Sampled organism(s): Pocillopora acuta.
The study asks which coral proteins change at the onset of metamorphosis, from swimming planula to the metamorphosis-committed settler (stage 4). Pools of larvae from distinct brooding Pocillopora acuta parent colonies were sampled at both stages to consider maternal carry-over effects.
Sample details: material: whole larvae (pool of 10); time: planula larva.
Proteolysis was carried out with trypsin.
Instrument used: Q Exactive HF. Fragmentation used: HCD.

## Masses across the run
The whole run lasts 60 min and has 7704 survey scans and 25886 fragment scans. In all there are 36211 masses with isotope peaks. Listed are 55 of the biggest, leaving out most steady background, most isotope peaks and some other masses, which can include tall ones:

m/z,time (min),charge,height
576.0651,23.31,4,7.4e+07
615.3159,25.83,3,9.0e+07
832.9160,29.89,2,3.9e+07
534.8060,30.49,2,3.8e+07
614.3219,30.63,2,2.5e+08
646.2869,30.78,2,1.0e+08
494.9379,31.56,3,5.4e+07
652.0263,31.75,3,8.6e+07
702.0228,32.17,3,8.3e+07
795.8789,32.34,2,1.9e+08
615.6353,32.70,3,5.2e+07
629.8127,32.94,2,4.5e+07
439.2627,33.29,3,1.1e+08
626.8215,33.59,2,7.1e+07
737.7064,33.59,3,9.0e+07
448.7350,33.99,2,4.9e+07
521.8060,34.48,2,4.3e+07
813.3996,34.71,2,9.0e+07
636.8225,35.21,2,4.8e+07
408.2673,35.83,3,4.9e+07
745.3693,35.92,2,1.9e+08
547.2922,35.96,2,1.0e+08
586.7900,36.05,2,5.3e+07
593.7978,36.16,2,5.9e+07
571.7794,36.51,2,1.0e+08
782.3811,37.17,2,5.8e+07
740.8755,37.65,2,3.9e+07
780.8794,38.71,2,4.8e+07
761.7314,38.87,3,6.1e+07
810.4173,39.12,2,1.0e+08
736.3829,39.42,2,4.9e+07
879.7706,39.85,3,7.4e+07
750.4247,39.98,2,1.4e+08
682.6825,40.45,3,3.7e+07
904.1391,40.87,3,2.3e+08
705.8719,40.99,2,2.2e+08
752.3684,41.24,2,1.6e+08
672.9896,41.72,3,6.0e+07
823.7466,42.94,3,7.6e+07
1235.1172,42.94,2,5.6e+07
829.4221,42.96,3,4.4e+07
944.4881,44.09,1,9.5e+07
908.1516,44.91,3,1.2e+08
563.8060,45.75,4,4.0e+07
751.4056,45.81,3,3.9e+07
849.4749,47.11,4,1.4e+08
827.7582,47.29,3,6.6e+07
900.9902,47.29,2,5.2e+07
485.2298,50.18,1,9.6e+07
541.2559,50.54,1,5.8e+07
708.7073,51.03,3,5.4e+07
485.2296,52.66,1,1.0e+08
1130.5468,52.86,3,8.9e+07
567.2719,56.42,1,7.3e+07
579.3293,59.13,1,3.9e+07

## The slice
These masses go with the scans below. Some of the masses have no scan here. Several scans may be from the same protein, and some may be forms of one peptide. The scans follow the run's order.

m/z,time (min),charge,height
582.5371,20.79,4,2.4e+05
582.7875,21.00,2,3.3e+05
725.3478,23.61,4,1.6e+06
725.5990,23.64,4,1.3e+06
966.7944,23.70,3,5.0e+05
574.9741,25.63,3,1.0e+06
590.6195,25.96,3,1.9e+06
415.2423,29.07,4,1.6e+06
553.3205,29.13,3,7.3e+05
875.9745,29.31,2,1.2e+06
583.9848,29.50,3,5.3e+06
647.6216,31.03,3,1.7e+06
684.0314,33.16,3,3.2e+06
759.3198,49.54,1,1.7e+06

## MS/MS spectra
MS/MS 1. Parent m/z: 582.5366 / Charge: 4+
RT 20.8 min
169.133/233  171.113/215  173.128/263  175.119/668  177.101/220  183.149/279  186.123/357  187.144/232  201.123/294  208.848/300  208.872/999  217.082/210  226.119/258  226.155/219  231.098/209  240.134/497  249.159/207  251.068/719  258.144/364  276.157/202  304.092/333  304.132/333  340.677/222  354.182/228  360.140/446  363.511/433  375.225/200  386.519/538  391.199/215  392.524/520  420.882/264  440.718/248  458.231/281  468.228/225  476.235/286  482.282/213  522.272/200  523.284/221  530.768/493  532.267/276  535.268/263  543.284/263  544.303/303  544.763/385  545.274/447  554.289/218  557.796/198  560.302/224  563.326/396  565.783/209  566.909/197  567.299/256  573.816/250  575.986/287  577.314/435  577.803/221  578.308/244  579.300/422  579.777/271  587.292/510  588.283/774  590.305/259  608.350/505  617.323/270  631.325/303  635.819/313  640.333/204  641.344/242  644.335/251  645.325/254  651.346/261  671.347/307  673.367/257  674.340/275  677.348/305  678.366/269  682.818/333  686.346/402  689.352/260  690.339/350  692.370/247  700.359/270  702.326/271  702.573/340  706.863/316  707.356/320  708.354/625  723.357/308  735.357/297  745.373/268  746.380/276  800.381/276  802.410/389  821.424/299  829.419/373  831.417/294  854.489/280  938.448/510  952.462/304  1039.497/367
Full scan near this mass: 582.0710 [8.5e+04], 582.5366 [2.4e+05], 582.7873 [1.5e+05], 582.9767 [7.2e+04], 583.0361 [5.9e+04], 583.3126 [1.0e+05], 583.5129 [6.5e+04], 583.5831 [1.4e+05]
Sequence: TARVDHEAAHSLTTEEGFVEK
Confidence: confident
Assignments: 258.144 -> y2-H2O, 276.157 -> y2, 340.677 -> b6++, 360.140 -> int TEE, 363.511 -> b10+++, 375.225 -> y3, 392.524 -> b11+++, 440.718 -> b8++, 476.235 -> b9++, 543.284 -> b5, 544.763 -> b10++, 588.283 -> b11++, 635.819 -> b12-H2O++, 686.346 -> b13-H2O++, 690.339 -> y6-H2O, 708.354 -> y6, 938.448 -> y8, 1039.497 -> y9

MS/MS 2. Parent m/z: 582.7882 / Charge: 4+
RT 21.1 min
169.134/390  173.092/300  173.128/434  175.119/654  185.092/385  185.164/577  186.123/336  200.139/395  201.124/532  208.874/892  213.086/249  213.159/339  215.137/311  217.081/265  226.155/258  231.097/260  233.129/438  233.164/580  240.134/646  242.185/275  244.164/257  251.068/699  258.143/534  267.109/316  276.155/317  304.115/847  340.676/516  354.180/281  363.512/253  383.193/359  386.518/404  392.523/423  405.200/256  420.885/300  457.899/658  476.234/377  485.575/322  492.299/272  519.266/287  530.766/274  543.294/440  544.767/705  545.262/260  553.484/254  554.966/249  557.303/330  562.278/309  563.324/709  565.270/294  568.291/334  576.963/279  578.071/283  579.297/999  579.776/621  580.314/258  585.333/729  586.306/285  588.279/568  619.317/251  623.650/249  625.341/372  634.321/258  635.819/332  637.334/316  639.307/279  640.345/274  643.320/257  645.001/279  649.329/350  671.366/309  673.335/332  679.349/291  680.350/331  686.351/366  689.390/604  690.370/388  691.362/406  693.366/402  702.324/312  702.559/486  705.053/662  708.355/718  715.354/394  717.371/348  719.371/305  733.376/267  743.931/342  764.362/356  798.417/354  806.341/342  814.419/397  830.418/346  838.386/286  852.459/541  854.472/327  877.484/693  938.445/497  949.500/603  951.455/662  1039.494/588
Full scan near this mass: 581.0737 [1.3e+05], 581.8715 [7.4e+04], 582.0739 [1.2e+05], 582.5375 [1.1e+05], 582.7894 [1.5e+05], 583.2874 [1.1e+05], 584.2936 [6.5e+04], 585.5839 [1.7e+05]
Sequence: TARVDHEAAHSLTTEEGFVEK selected as M+1
Confidence: confident
Assignments: 173.092 -> b2, 258.143 -> y2-H2O, 276.155 -> y2, 340.676 -> b6++, 363.512 -> b10+++, 392.523 -> b11+++, 405.200 -> b7++, 476.234 -> b9++, 543.294 -> b5, 544.767 -> b10++, 588.279 -> b11++, 635.819 -> b12-H2O++, 680.350 -> b6, 708.355 -> y6, 715.354 -> y13-H2O++, 938.445 -> y8, 951.455 -> b9, 1039.494 -> y9

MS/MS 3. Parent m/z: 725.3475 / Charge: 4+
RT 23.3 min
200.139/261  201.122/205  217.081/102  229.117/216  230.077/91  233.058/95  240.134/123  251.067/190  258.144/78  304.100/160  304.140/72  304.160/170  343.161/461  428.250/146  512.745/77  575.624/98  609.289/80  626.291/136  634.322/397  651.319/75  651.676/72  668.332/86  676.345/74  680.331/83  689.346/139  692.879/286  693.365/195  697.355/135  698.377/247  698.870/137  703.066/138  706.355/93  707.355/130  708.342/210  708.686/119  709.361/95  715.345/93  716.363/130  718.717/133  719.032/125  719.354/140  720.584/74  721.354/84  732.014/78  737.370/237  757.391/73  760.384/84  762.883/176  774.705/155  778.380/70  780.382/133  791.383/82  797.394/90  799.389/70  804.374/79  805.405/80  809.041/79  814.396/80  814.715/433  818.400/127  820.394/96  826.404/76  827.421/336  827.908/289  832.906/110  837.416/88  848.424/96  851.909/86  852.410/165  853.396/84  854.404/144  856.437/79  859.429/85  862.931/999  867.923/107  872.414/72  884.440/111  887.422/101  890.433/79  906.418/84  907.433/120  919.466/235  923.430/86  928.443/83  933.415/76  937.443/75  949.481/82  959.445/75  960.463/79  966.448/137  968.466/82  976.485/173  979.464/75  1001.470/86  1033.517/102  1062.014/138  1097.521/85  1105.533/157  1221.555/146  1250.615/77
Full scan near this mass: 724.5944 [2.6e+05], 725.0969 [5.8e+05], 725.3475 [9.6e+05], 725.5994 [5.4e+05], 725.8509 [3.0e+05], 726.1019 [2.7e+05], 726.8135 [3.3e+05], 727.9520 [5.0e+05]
Sequence: LDNICESGNNIAEEKPQNRPEIEER selected as M+1
Confidence: fairly confident
Assignments: 201.122 -> a2, 217.081 -> int ES, 229.117 -> b2, 230.077 -> int DN, 233.058 -> int CE, 240.134 -> int EK-H2O, 258.144 -> int EK, 304.160 -> y2, 343.161 -> b3, 575.624 -> y14+++, 634.322 -> y10++, 689.346 -> y17+++, 698.377 -> y11++, 708.342 -> y18+++, 720.584 -> prec-H2O++++, 737.370 -> y19+++, 762.883 -> y12++, 780.382 -> y20+++, 814.715 -> y21+++, 818.400 -> y13-H2O++, 827.421 -> y13++, 852.410 -> y22+++, 854.404 -> y14-NH3++, 862.931 -> y14++, 890.433 -> y23+++, 919.466 -> y15++, 928.443 -> b17++, 976.485 -> y16++, 1033.517 -> y17++, 1062.014 -> y18++, 1105.533 -> y19++, 1221.555 -> y21++, 1250.615 -> y10-NH3

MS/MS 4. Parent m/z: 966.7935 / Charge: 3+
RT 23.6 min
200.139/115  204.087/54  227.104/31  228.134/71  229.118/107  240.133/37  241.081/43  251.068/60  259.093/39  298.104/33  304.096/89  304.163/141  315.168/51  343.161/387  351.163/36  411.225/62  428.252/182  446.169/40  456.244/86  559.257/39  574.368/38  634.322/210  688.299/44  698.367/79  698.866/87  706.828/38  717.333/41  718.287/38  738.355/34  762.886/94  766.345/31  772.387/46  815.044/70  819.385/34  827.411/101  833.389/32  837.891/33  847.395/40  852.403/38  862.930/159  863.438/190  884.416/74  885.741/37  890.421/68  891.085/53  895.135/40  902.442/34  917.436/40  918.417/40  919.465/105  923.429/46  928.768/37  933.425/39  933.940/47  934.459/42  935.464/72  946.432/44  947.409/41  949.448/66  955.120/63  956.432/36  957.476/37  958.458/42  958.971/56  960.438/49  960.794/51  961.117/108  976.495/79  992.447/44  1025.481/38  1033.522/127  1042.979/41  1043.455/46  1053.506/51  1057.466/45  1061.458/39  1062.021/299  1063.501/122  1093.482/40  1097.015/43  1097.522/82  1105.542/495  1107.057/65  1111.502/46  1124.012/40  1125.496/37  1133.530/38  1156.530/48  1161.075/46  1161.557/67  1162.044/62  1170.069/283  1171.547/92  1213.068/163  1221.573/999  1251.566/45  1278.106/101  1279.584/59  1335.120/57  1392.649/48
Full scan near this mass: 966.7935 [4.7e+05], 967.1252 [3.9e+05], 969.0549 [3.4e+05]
Sequence: LDNICESGNNIAEEKPQNRPEIEER selected as M+1
Confidence: fairly confident
Assignments: 200.139 -> int NI-CO, 227.104 -> int PE, 228.134 -> int NI, 229.118 -> b2, 241.081 -> int EE-H2O, 259.093 -> int EE, 304.163 -> y2, 315.168 -> a3, 343.161 -> b3, 428.252 -> a4, 446.169 -> int DNIC, 456.244 -> b4, 559.257 -> b5, 634.322 -> y10++, 688.299 -> b6, 698.367 -> y11++, 698.866 -> y11++ isotope, 762.886 -> y12++, 772.387 -> y6, 827.411 -> y13++, 852.403 -> y22+++, 862.930 -> y14++, 863.438 -> y14++ isotope, 890.421 -> y23+++, 919.465 -> y15++, 928.768 -> y24+++, 960.794 -> prec-NH3+++, 976.495 -> y16++, 1025.481 -> y8-NH3, 1033.522 -> y17++, 1053.506 -> y18-NH3++, 1062.021 -> y18++, 1063.501 -> b19++, 1097.015 -> y19-NH3++, 1097.522 -> y19-NH3++ isotope, 1105.542 -> y19++, 1161.075 -> y20-H2O++, 1161.557 -> y20-NH3++, 1170.069 -> y20++, 1213.068 -> y21-NH3++, 1221.573 -> y21++, 1278.106 -> y22++, 1335.120 -> y23++, 1392.649 -> y24++

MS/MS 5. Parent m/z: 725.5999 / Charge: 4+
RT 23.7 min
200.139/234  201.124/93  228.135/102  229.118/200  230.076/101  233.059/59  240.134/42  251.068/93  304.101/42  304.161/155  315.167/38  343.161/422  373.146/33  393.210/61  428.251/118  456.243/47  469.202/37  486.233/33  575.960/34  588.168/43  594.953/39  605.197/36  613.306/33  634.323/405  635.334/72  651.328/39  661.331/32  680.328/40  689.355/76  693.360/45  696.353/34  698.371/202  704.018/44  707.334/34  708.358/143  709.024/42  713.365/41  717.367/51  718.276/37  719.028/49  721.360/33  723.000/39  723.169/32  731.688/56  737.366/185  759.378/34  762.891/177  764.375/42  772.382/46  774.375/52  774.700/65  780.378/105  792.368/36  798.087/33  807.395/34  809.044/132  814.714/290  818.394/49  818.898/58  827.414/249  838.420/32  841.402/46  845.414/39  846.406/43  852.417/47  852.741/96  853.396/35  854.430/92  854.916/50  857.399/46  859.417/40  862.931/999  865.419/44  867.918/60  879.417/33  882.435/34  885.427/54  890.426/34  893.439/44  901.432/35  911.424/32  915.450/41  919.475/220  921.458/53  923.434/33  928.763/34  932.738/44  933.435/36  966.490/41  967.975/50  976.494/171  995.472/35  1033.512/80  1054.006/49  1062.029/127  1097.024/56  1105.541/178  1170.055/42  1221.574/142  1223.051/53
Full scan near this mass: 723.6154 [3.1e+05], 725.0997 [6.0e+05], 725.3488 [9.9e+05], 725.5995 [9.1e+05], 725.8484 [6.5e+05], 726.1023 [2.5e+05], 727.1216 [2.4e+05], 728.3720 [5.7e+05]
Sequence: LDNICESGNNIAEEKPQNRPEIEER selected as M+2
Confidence: fairly confident
Assignments: 200.139 -> int NI-CO, 201.124 -> a2, 228.135 -> int NI, 229.118 -> b2, 230.076 -> int DN, 233.059 -> int CE, 304.161 -> y2, 315.167 -> a3, 343.161 -> b3, 373.146 -> int SGNN, 428.251 -> a4, 456.243 -> b4, 634.323 -> y10++, 651.328 -> y16+++, 689.355 -> y17+++, 698.371 -> y11++, 708.358 -> y18+++, 737.366 -> y19+++, 762.891 -> y12++, 772.382 -> y6, 780.378 -> y20+++, 814.714 -> y21+++, 818.898 -> y13-NH3++, 827.414 -> y13++, 852.417 -> y22+++, 854.430 -> y14-NH3++, 862.931 -> y14++, 865.419 -> b23+++, 890.426 -> y23+++, 919.475 -> y15++, 928.763 -> y24+++, 967.975 -> y16-NH3++, 976.494 -> y16++, 1033.512 -> y17++, 1062.029 -> y18++, 1097.024 -> y19-NH3++, 1105.541 -> y19++, 1170.055 -> y20++, 1221.574 -> y21++

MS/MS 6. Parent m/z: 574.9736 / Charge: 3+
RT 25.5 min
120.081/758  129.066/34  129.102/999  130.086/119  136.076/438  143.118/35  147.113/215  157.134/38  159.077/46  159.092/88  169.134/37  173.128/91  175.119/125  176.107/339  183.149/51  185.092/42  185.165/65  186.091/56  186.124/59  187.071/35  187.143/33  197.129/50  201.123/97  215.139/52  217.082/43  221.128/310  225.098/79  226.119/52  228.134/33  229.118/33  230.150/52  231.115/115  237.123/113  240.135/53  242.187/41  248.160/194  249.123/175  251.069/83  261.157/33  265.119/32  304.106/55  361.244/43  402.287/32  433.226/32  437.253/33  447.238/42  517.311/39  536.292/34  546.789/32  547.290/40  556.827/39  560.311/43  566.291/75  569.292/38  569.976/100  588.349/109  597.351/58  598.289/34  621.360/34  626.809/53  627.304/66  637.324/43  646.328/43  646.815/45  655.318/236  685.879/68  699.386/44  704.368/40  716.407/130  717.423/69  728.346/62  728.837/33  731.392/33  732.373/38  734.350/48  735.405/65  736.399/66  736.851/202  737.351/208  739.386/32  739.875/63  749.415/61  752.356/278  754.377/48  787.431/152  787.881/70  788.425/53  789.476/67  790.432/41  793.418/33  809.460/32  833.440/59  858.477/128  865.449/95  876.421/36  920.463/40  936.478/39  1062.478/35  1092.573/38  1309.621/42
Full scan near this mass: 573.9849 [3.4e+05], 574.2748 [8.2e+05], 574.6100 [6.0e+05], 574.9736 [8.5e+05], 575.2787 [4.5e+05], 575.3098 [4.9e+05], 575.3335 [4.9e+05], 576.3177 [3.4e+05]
Sequence: HSLVEADIAAQADRVK
Confidence: confident
Assignments: 129.102 -> y1-H2O, 130.086 -> y1-NH3, 147.113 -> y1, 225.098 -> b2, 402.287 -> y3, 433.226 -> b8++, 437.253 -> b4, 517.311 -> y4, 566.291 -> b5, 569.292 -> prec-NH3+++, 588.349 -> y5, 637.324 -> b6, 699.386 -> y6-NH3, 716.407 -> y6, 734.350 -> b7-H2O, 739.386 -> b14++, 752.356 -> b7, 787.431 -> y7, 793.418 -> y15++, 858.477 -> y8, 865.449 -> b8, 936.478 -> b9

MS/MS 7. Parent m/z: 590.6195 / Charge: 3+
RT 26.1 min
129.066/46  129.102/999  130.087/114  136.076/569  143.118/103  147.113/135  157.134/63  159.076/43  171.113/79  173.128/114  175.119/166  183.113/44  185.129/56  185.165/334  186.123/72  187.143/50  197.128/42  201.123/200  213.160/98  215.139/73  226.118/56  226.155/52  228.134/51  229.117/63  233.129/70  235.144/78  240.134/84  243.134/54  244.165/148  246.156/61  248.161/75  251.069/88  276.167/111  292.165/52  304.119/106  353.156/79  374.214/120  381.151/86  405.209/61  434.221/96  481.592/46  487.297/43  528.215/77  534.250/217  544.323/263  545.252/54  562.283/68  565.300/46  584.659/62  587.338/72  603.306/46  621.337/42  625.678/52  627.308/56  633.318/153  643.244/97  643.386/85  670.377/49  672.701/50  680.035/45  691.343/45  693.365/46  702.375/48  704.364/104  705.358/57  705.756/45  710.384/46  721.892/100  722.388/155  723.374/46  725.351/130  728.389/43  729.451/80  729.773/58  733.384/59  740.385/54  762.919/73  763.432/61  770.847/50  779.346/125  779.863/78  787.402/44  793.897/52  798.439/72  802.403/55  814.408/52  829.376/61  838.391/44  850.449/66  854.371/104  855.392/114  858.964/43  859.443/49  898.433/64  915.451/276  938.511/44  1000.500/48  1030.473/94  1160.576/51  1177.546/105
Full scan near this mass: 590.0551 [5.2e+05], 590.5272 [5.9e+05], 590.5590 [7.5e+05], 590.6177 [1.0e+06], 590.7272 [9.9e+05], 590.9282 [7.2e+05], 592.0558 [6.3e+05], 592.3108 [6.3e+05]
Sequence: LVDAGHFDPNAVEETR
Confidence: confident
Assignments: 175.119 -> y1, 185.165 -> a2, 213.160 -> b2, 276.167 -> y2, 381.151 -> int DAGH, 405.209 -> y3, 534.250 -> y4, 633.318 -> y5, 704.364 -> y6, 779.346 -> y14++, 855.392 -> b8, 898.433 -> y8-NH3, 915.451 -> y8, 1030.473 -> y9, 1177.546 -> y10

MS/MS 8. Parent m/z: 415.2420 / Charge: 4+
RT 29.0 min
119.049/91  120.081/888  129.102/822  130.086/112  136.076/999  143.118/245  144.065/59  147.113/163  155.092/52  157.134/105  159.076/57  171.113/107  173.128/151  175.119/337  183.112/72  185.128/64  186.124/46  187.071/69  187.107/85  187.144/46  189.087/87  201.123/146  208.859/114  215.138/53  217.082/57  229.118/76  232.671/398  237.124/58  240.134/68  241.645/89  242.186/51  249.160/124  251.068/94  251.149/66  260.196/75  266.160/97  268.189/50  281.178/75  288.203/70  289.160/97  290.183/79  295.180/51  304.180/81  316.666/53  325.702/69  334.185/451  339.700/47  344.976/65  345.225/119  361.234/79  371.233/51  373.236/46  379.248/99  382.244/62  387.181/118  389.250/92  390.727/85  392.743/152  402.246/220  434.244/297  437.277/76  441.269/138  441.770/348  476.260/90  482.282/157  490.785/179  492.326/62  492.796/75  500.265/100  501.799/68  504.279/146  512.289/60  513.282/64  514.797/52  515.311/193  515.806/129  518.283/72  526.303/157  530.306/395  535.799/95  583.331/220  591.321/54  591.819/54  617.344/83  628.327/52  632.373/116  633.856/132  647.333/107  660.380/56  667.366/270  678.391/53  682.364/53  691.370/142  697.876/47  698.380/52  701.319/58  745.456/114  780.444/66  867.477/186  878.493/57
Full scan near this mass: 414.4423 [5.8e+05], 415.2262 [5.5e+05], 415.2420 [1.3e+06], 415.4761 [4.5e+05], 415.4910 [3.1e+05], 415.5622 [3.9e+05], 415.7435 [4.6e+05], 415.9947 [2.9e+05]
Sequence: HKLLDALSLHQLNR
Confidence: confident
Assignments: 175.119 -> y1, 266.160 -> b2, 289.160 -> y2, 295.180 -> b5-H2O++, 304.180 -> b5++, 334.185 -> y5++, 339.700 -> b6++, 361.234 -> b3-H2O, 379.248 -> b3, 390.727 -> y6++, 402.246 -> y3, 434.244 -> y7++, 490.785 -> y8++, 492.326 -> b4, 512.289 -> y4-H2O, 513.282 -> y4-NH3, 526.303 -> y9++, 530.306 -> y4, 660.380 -> b6-H2O, 667.366 -> y5, 678.391 -> b6, 780.444 -> y6, 867.477 -> y7

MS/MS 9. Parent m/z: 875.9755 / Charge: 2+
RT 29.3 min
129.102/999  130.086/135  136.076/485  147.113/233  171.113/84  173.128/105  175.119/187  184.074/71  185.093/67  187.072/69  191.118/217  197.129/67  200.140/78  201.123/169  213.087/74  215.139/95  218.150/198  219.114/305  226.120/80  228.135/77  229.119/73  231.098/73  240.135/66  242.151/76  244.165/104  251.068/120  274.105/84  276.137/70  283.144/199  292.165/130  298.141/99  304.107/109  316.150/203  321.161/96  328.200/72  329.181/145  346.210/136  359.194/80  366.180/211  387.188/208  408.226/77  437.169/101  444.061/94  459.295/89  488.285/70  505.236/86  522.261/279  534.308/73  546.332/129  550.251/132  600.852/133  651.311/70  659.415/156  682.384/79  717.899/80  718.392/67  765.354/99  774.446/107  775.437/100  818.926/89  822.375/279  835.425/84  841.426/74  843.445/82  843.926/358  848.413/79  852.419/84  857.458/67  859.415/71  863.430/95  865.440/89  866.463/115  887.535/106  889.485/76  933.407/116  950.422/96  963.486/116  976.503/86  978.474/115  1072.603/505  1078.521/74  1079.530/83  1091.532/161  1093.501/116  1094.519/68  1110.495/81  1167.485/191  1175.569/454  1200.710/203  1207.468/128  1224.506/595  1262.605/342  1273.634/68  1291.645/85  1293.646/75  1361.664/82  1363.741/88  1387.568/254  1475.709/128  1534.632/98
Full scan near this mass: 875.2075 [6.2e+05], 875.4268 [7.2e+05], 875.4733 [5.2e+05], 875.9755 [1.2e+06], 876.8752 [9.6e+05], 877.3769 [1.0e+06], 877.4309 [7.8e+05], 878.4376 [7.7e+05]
Sequence: LSDAYKGQLDLSLQAK selected as M+1
Confidence: confident
Assignments: 129.102 -> y1-H2O, 130.086 -> y1-NH3, 136.076 -> immonium Y, 147.113 -> y1, 173.128 -> a2, 200.140 -> y2-H2O, 201.123 -> b2, 218.150 -> y2, 274.105 -> int SDA, 298.141 -> b3-H2O, 316.150 -> b3, 328.200 -> y3-H2O, 329.181 -> y3-NH3, 346.210 -> y3, 359.194 -> a4, 387.188 -> b4, 437.169 -> int SDAY, 459.295 -> y4, 546.332 -> y5, 550.251 -> b5, 600.852 -> y11++, 659.415 -> y6, 682.384 -> y12++, 717.899 -> y13++, 774.446 -> y7, 818.926 -> y15++, 863.430 -> b8, 866.463 -> prec-H2O++, 887.535 -> y8, 976.503 -> b9, 1072.603 -> y10, 1091.532 -> b10, 1200.710 -> y11, 1273.634 -> b12-H2O, 1291.645 -> b12, 1363.741 -> y12

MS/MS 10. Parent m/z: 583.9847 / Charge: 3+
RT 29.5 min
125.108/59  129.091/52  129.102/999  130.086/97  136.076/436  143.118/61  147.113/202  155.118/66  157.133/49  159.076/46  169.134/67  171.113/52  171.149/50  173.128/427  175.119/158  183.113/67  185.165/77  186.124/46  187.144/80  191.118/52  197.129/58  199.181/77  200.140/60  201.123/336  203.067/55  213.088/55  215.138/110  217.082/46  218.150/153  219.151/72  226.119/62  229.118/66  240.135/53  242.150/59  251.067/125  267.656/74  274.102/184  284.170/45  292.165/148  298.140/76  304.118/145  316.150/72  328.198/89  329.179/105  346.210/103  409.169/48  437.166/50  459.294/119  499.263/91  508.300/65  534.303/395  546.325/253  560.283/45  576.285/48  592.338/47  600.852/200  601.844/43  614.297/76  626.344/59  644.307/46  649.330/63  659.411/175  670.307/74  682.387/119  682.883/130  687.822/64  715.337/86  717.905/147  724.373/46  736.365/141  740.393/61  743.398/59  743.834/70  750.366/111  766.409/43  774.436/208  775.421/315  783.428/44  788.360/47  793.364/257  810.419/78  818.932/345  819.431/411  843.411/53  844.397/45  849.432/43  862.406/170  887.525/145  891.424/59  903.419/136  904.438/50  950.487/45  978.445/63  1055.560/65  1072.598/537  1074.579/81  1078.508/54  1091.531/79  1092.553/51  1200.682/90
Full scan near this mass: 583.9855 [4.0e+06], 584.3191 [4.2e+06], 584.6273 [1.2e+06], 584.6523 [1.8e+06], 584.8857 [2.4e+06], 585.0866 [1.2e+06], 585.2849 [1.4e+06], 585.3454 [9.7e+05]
Sequence: LSDAYKGQLDLSLQAK
Confidence: confident
Assignments: 129.102 -> y1-H2O, 130.086 -> y1-NH3, 136.076 -> immonium Y, 147.113 -> y1, 173.128 -> a2, 183.113 -> b2-H2O, 186.124 -> int KG, 200.140 -> y2-H2O, 201.123 -> b2, 203.067 -> int SD, 218.150 -> y2, 229.118 -> int LD, 242.150 -> int QL, 274.102 -> int SDA, 292.165 -> int YK, 298.140 -> b3-H2O, 316.150 -> b3, 328.198 -> y3-H2O, 329.179 -> y3-NH3, 346.210 -> y3, 437.166 -> int SDAY, 459.294 -> y4, 508.300 -> y9++, 546.325 -> y5, 592.338 -> y11-NH3++, 600.852 -> y11++, 659.411 -> y6, 682.387 -> y12++, 682.883 -> y12++ isotope, 717.905 -> y13++, 766.409 -> y14-H2O++, 774.436 -> y7, 775.421 -> y14++, 810.419 -> y15-NH3++, 818.932 -> y15++, 819.431 -> y15++ isotope, 887.525 -> y8, 1055.560 -> y10-NH3, 1072.598 -> y10, 1091.531 -> b10, 1200.682 -> y11

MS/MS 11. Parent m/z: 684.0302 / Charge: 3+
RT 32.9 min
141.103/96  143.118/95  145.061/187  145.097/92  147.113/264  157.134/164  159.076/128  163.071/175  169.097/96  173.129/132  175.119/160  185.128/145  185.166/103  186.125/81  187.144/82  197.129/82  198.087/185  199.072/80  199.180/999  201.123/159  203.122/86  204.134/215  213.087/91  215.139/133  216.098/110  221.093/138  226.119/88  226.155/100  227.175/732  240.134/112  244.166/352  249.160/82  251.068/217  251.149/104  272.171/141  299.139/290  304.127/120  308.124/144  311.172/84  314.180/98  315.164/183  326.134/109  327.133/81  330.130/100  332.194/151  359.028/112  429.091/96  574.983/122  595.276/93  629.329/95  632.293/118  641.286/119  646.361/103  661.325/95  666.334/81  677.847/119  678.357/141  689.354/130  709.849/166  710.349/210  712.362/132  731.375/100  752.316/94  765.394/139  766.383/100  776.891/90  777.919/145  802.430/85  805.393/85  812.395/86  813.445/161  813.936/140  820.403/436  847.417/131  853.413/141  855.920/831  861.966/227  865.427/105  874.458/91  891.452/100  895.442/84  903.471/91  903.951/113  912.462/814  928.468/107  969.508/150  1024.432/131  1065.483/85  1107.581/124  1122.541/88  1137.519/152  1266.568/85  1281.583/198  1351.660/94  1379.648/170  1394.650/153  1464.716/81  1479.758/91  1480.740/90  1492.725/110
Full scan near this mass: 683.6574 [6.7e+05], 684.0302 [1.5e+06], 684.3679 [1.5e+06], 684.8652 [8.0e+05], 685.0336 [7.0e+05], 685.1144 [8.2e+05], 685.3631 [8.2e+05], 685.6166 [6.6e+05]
Sequence: LLIASEETYRDLSNIQGK
Confidence: confident
Assignments: 147.113 -> y1, 186.125 -> y2-H2O, 199.180 -> a2, 204.134 -> y2, 227.175 -> b2, 314.180 -> y3-H2O, 315.164 -> y3-NH3, 332.194 -> y3, 629.329 -> y6-NH3, 646.361 -> y6, 678.357 -> prec-NH3+++, 712.362 -> y12++, 776.891 -> y13++, 820.403 -> y14++, 847.417 -> y15-NH3++, 855.920 -> y15++, 874.458 -> y8, 903.951 -> y16-NH3++, 912.462 -> y16++

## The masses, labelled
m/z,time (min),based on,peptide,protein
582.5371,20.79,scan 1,TARVDHEAAHSLTTEEGFVEK,Spectrin beta chain (A0AAU9X0S5)
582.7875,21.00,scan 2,TARVDHEAAHSLTTEEGFVEK selected as M+1,Spectrin beta chain (A0AAU9X0S5)
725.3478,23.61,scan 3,LDNICESGNNIAEEKPQNRPEIEER selected as M+1,Spectrin beta chain (A0AAU9X0S5)
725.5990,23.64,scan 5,LDNICESGNNIAEEKPQNRPEIEER selected as M+2,Spectrin beta chain (A0AAU9X0S5)
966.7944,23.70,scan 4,LDNICESGNNIAEEKPQNRPEIEER selected as M+1,Spectrin beta chain (A0AAU9X0S5)
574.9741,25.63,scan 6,HSLVEADIAAQADRVK,Spectrin beta chain (A0AAU9X0S5)
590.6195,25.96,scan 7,LVDAGHFDPNAVEETR,Spectrin beta chain (A0AAU9X0S5)
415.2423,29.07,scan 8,HKLLDALSLHQLNR,Spectrin beta chain (A0AAU9X0S5)
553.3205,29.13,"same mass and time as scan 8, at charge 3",HKLLDALSLHQLNR,Spectrin beta chain (A0AAU9X0S5)
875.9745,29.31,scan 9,LSDAYKGQLDLSLQAK selected as M+1,Spectrin beta chain (A0AAU9X0S5)
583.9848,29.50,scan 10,LSDAYKGQLDLSLQAK,Spectrin beta chain (A0AAU9X0S5)
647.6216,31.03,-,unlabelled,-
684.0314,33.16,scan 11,LLIASEETYRDLSNIQGK,Spectrin beta chain (A0AAU9X0S5)
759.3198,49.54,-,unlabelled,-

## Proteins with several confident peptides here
- Scans 1, 2, 3, 4, 5, 6, 7, 8, 9, 10 and 11: 7 peptides of Spectrin beta chain (PMEA_00014507, A0AAU9X0S5, Pocillopora meandrina). These scans cover residues 603-618, 878-891, 1364-1381, 1399-1423, 1515-1530, 1649-1664 and 2290-2310 of its 2393 residues.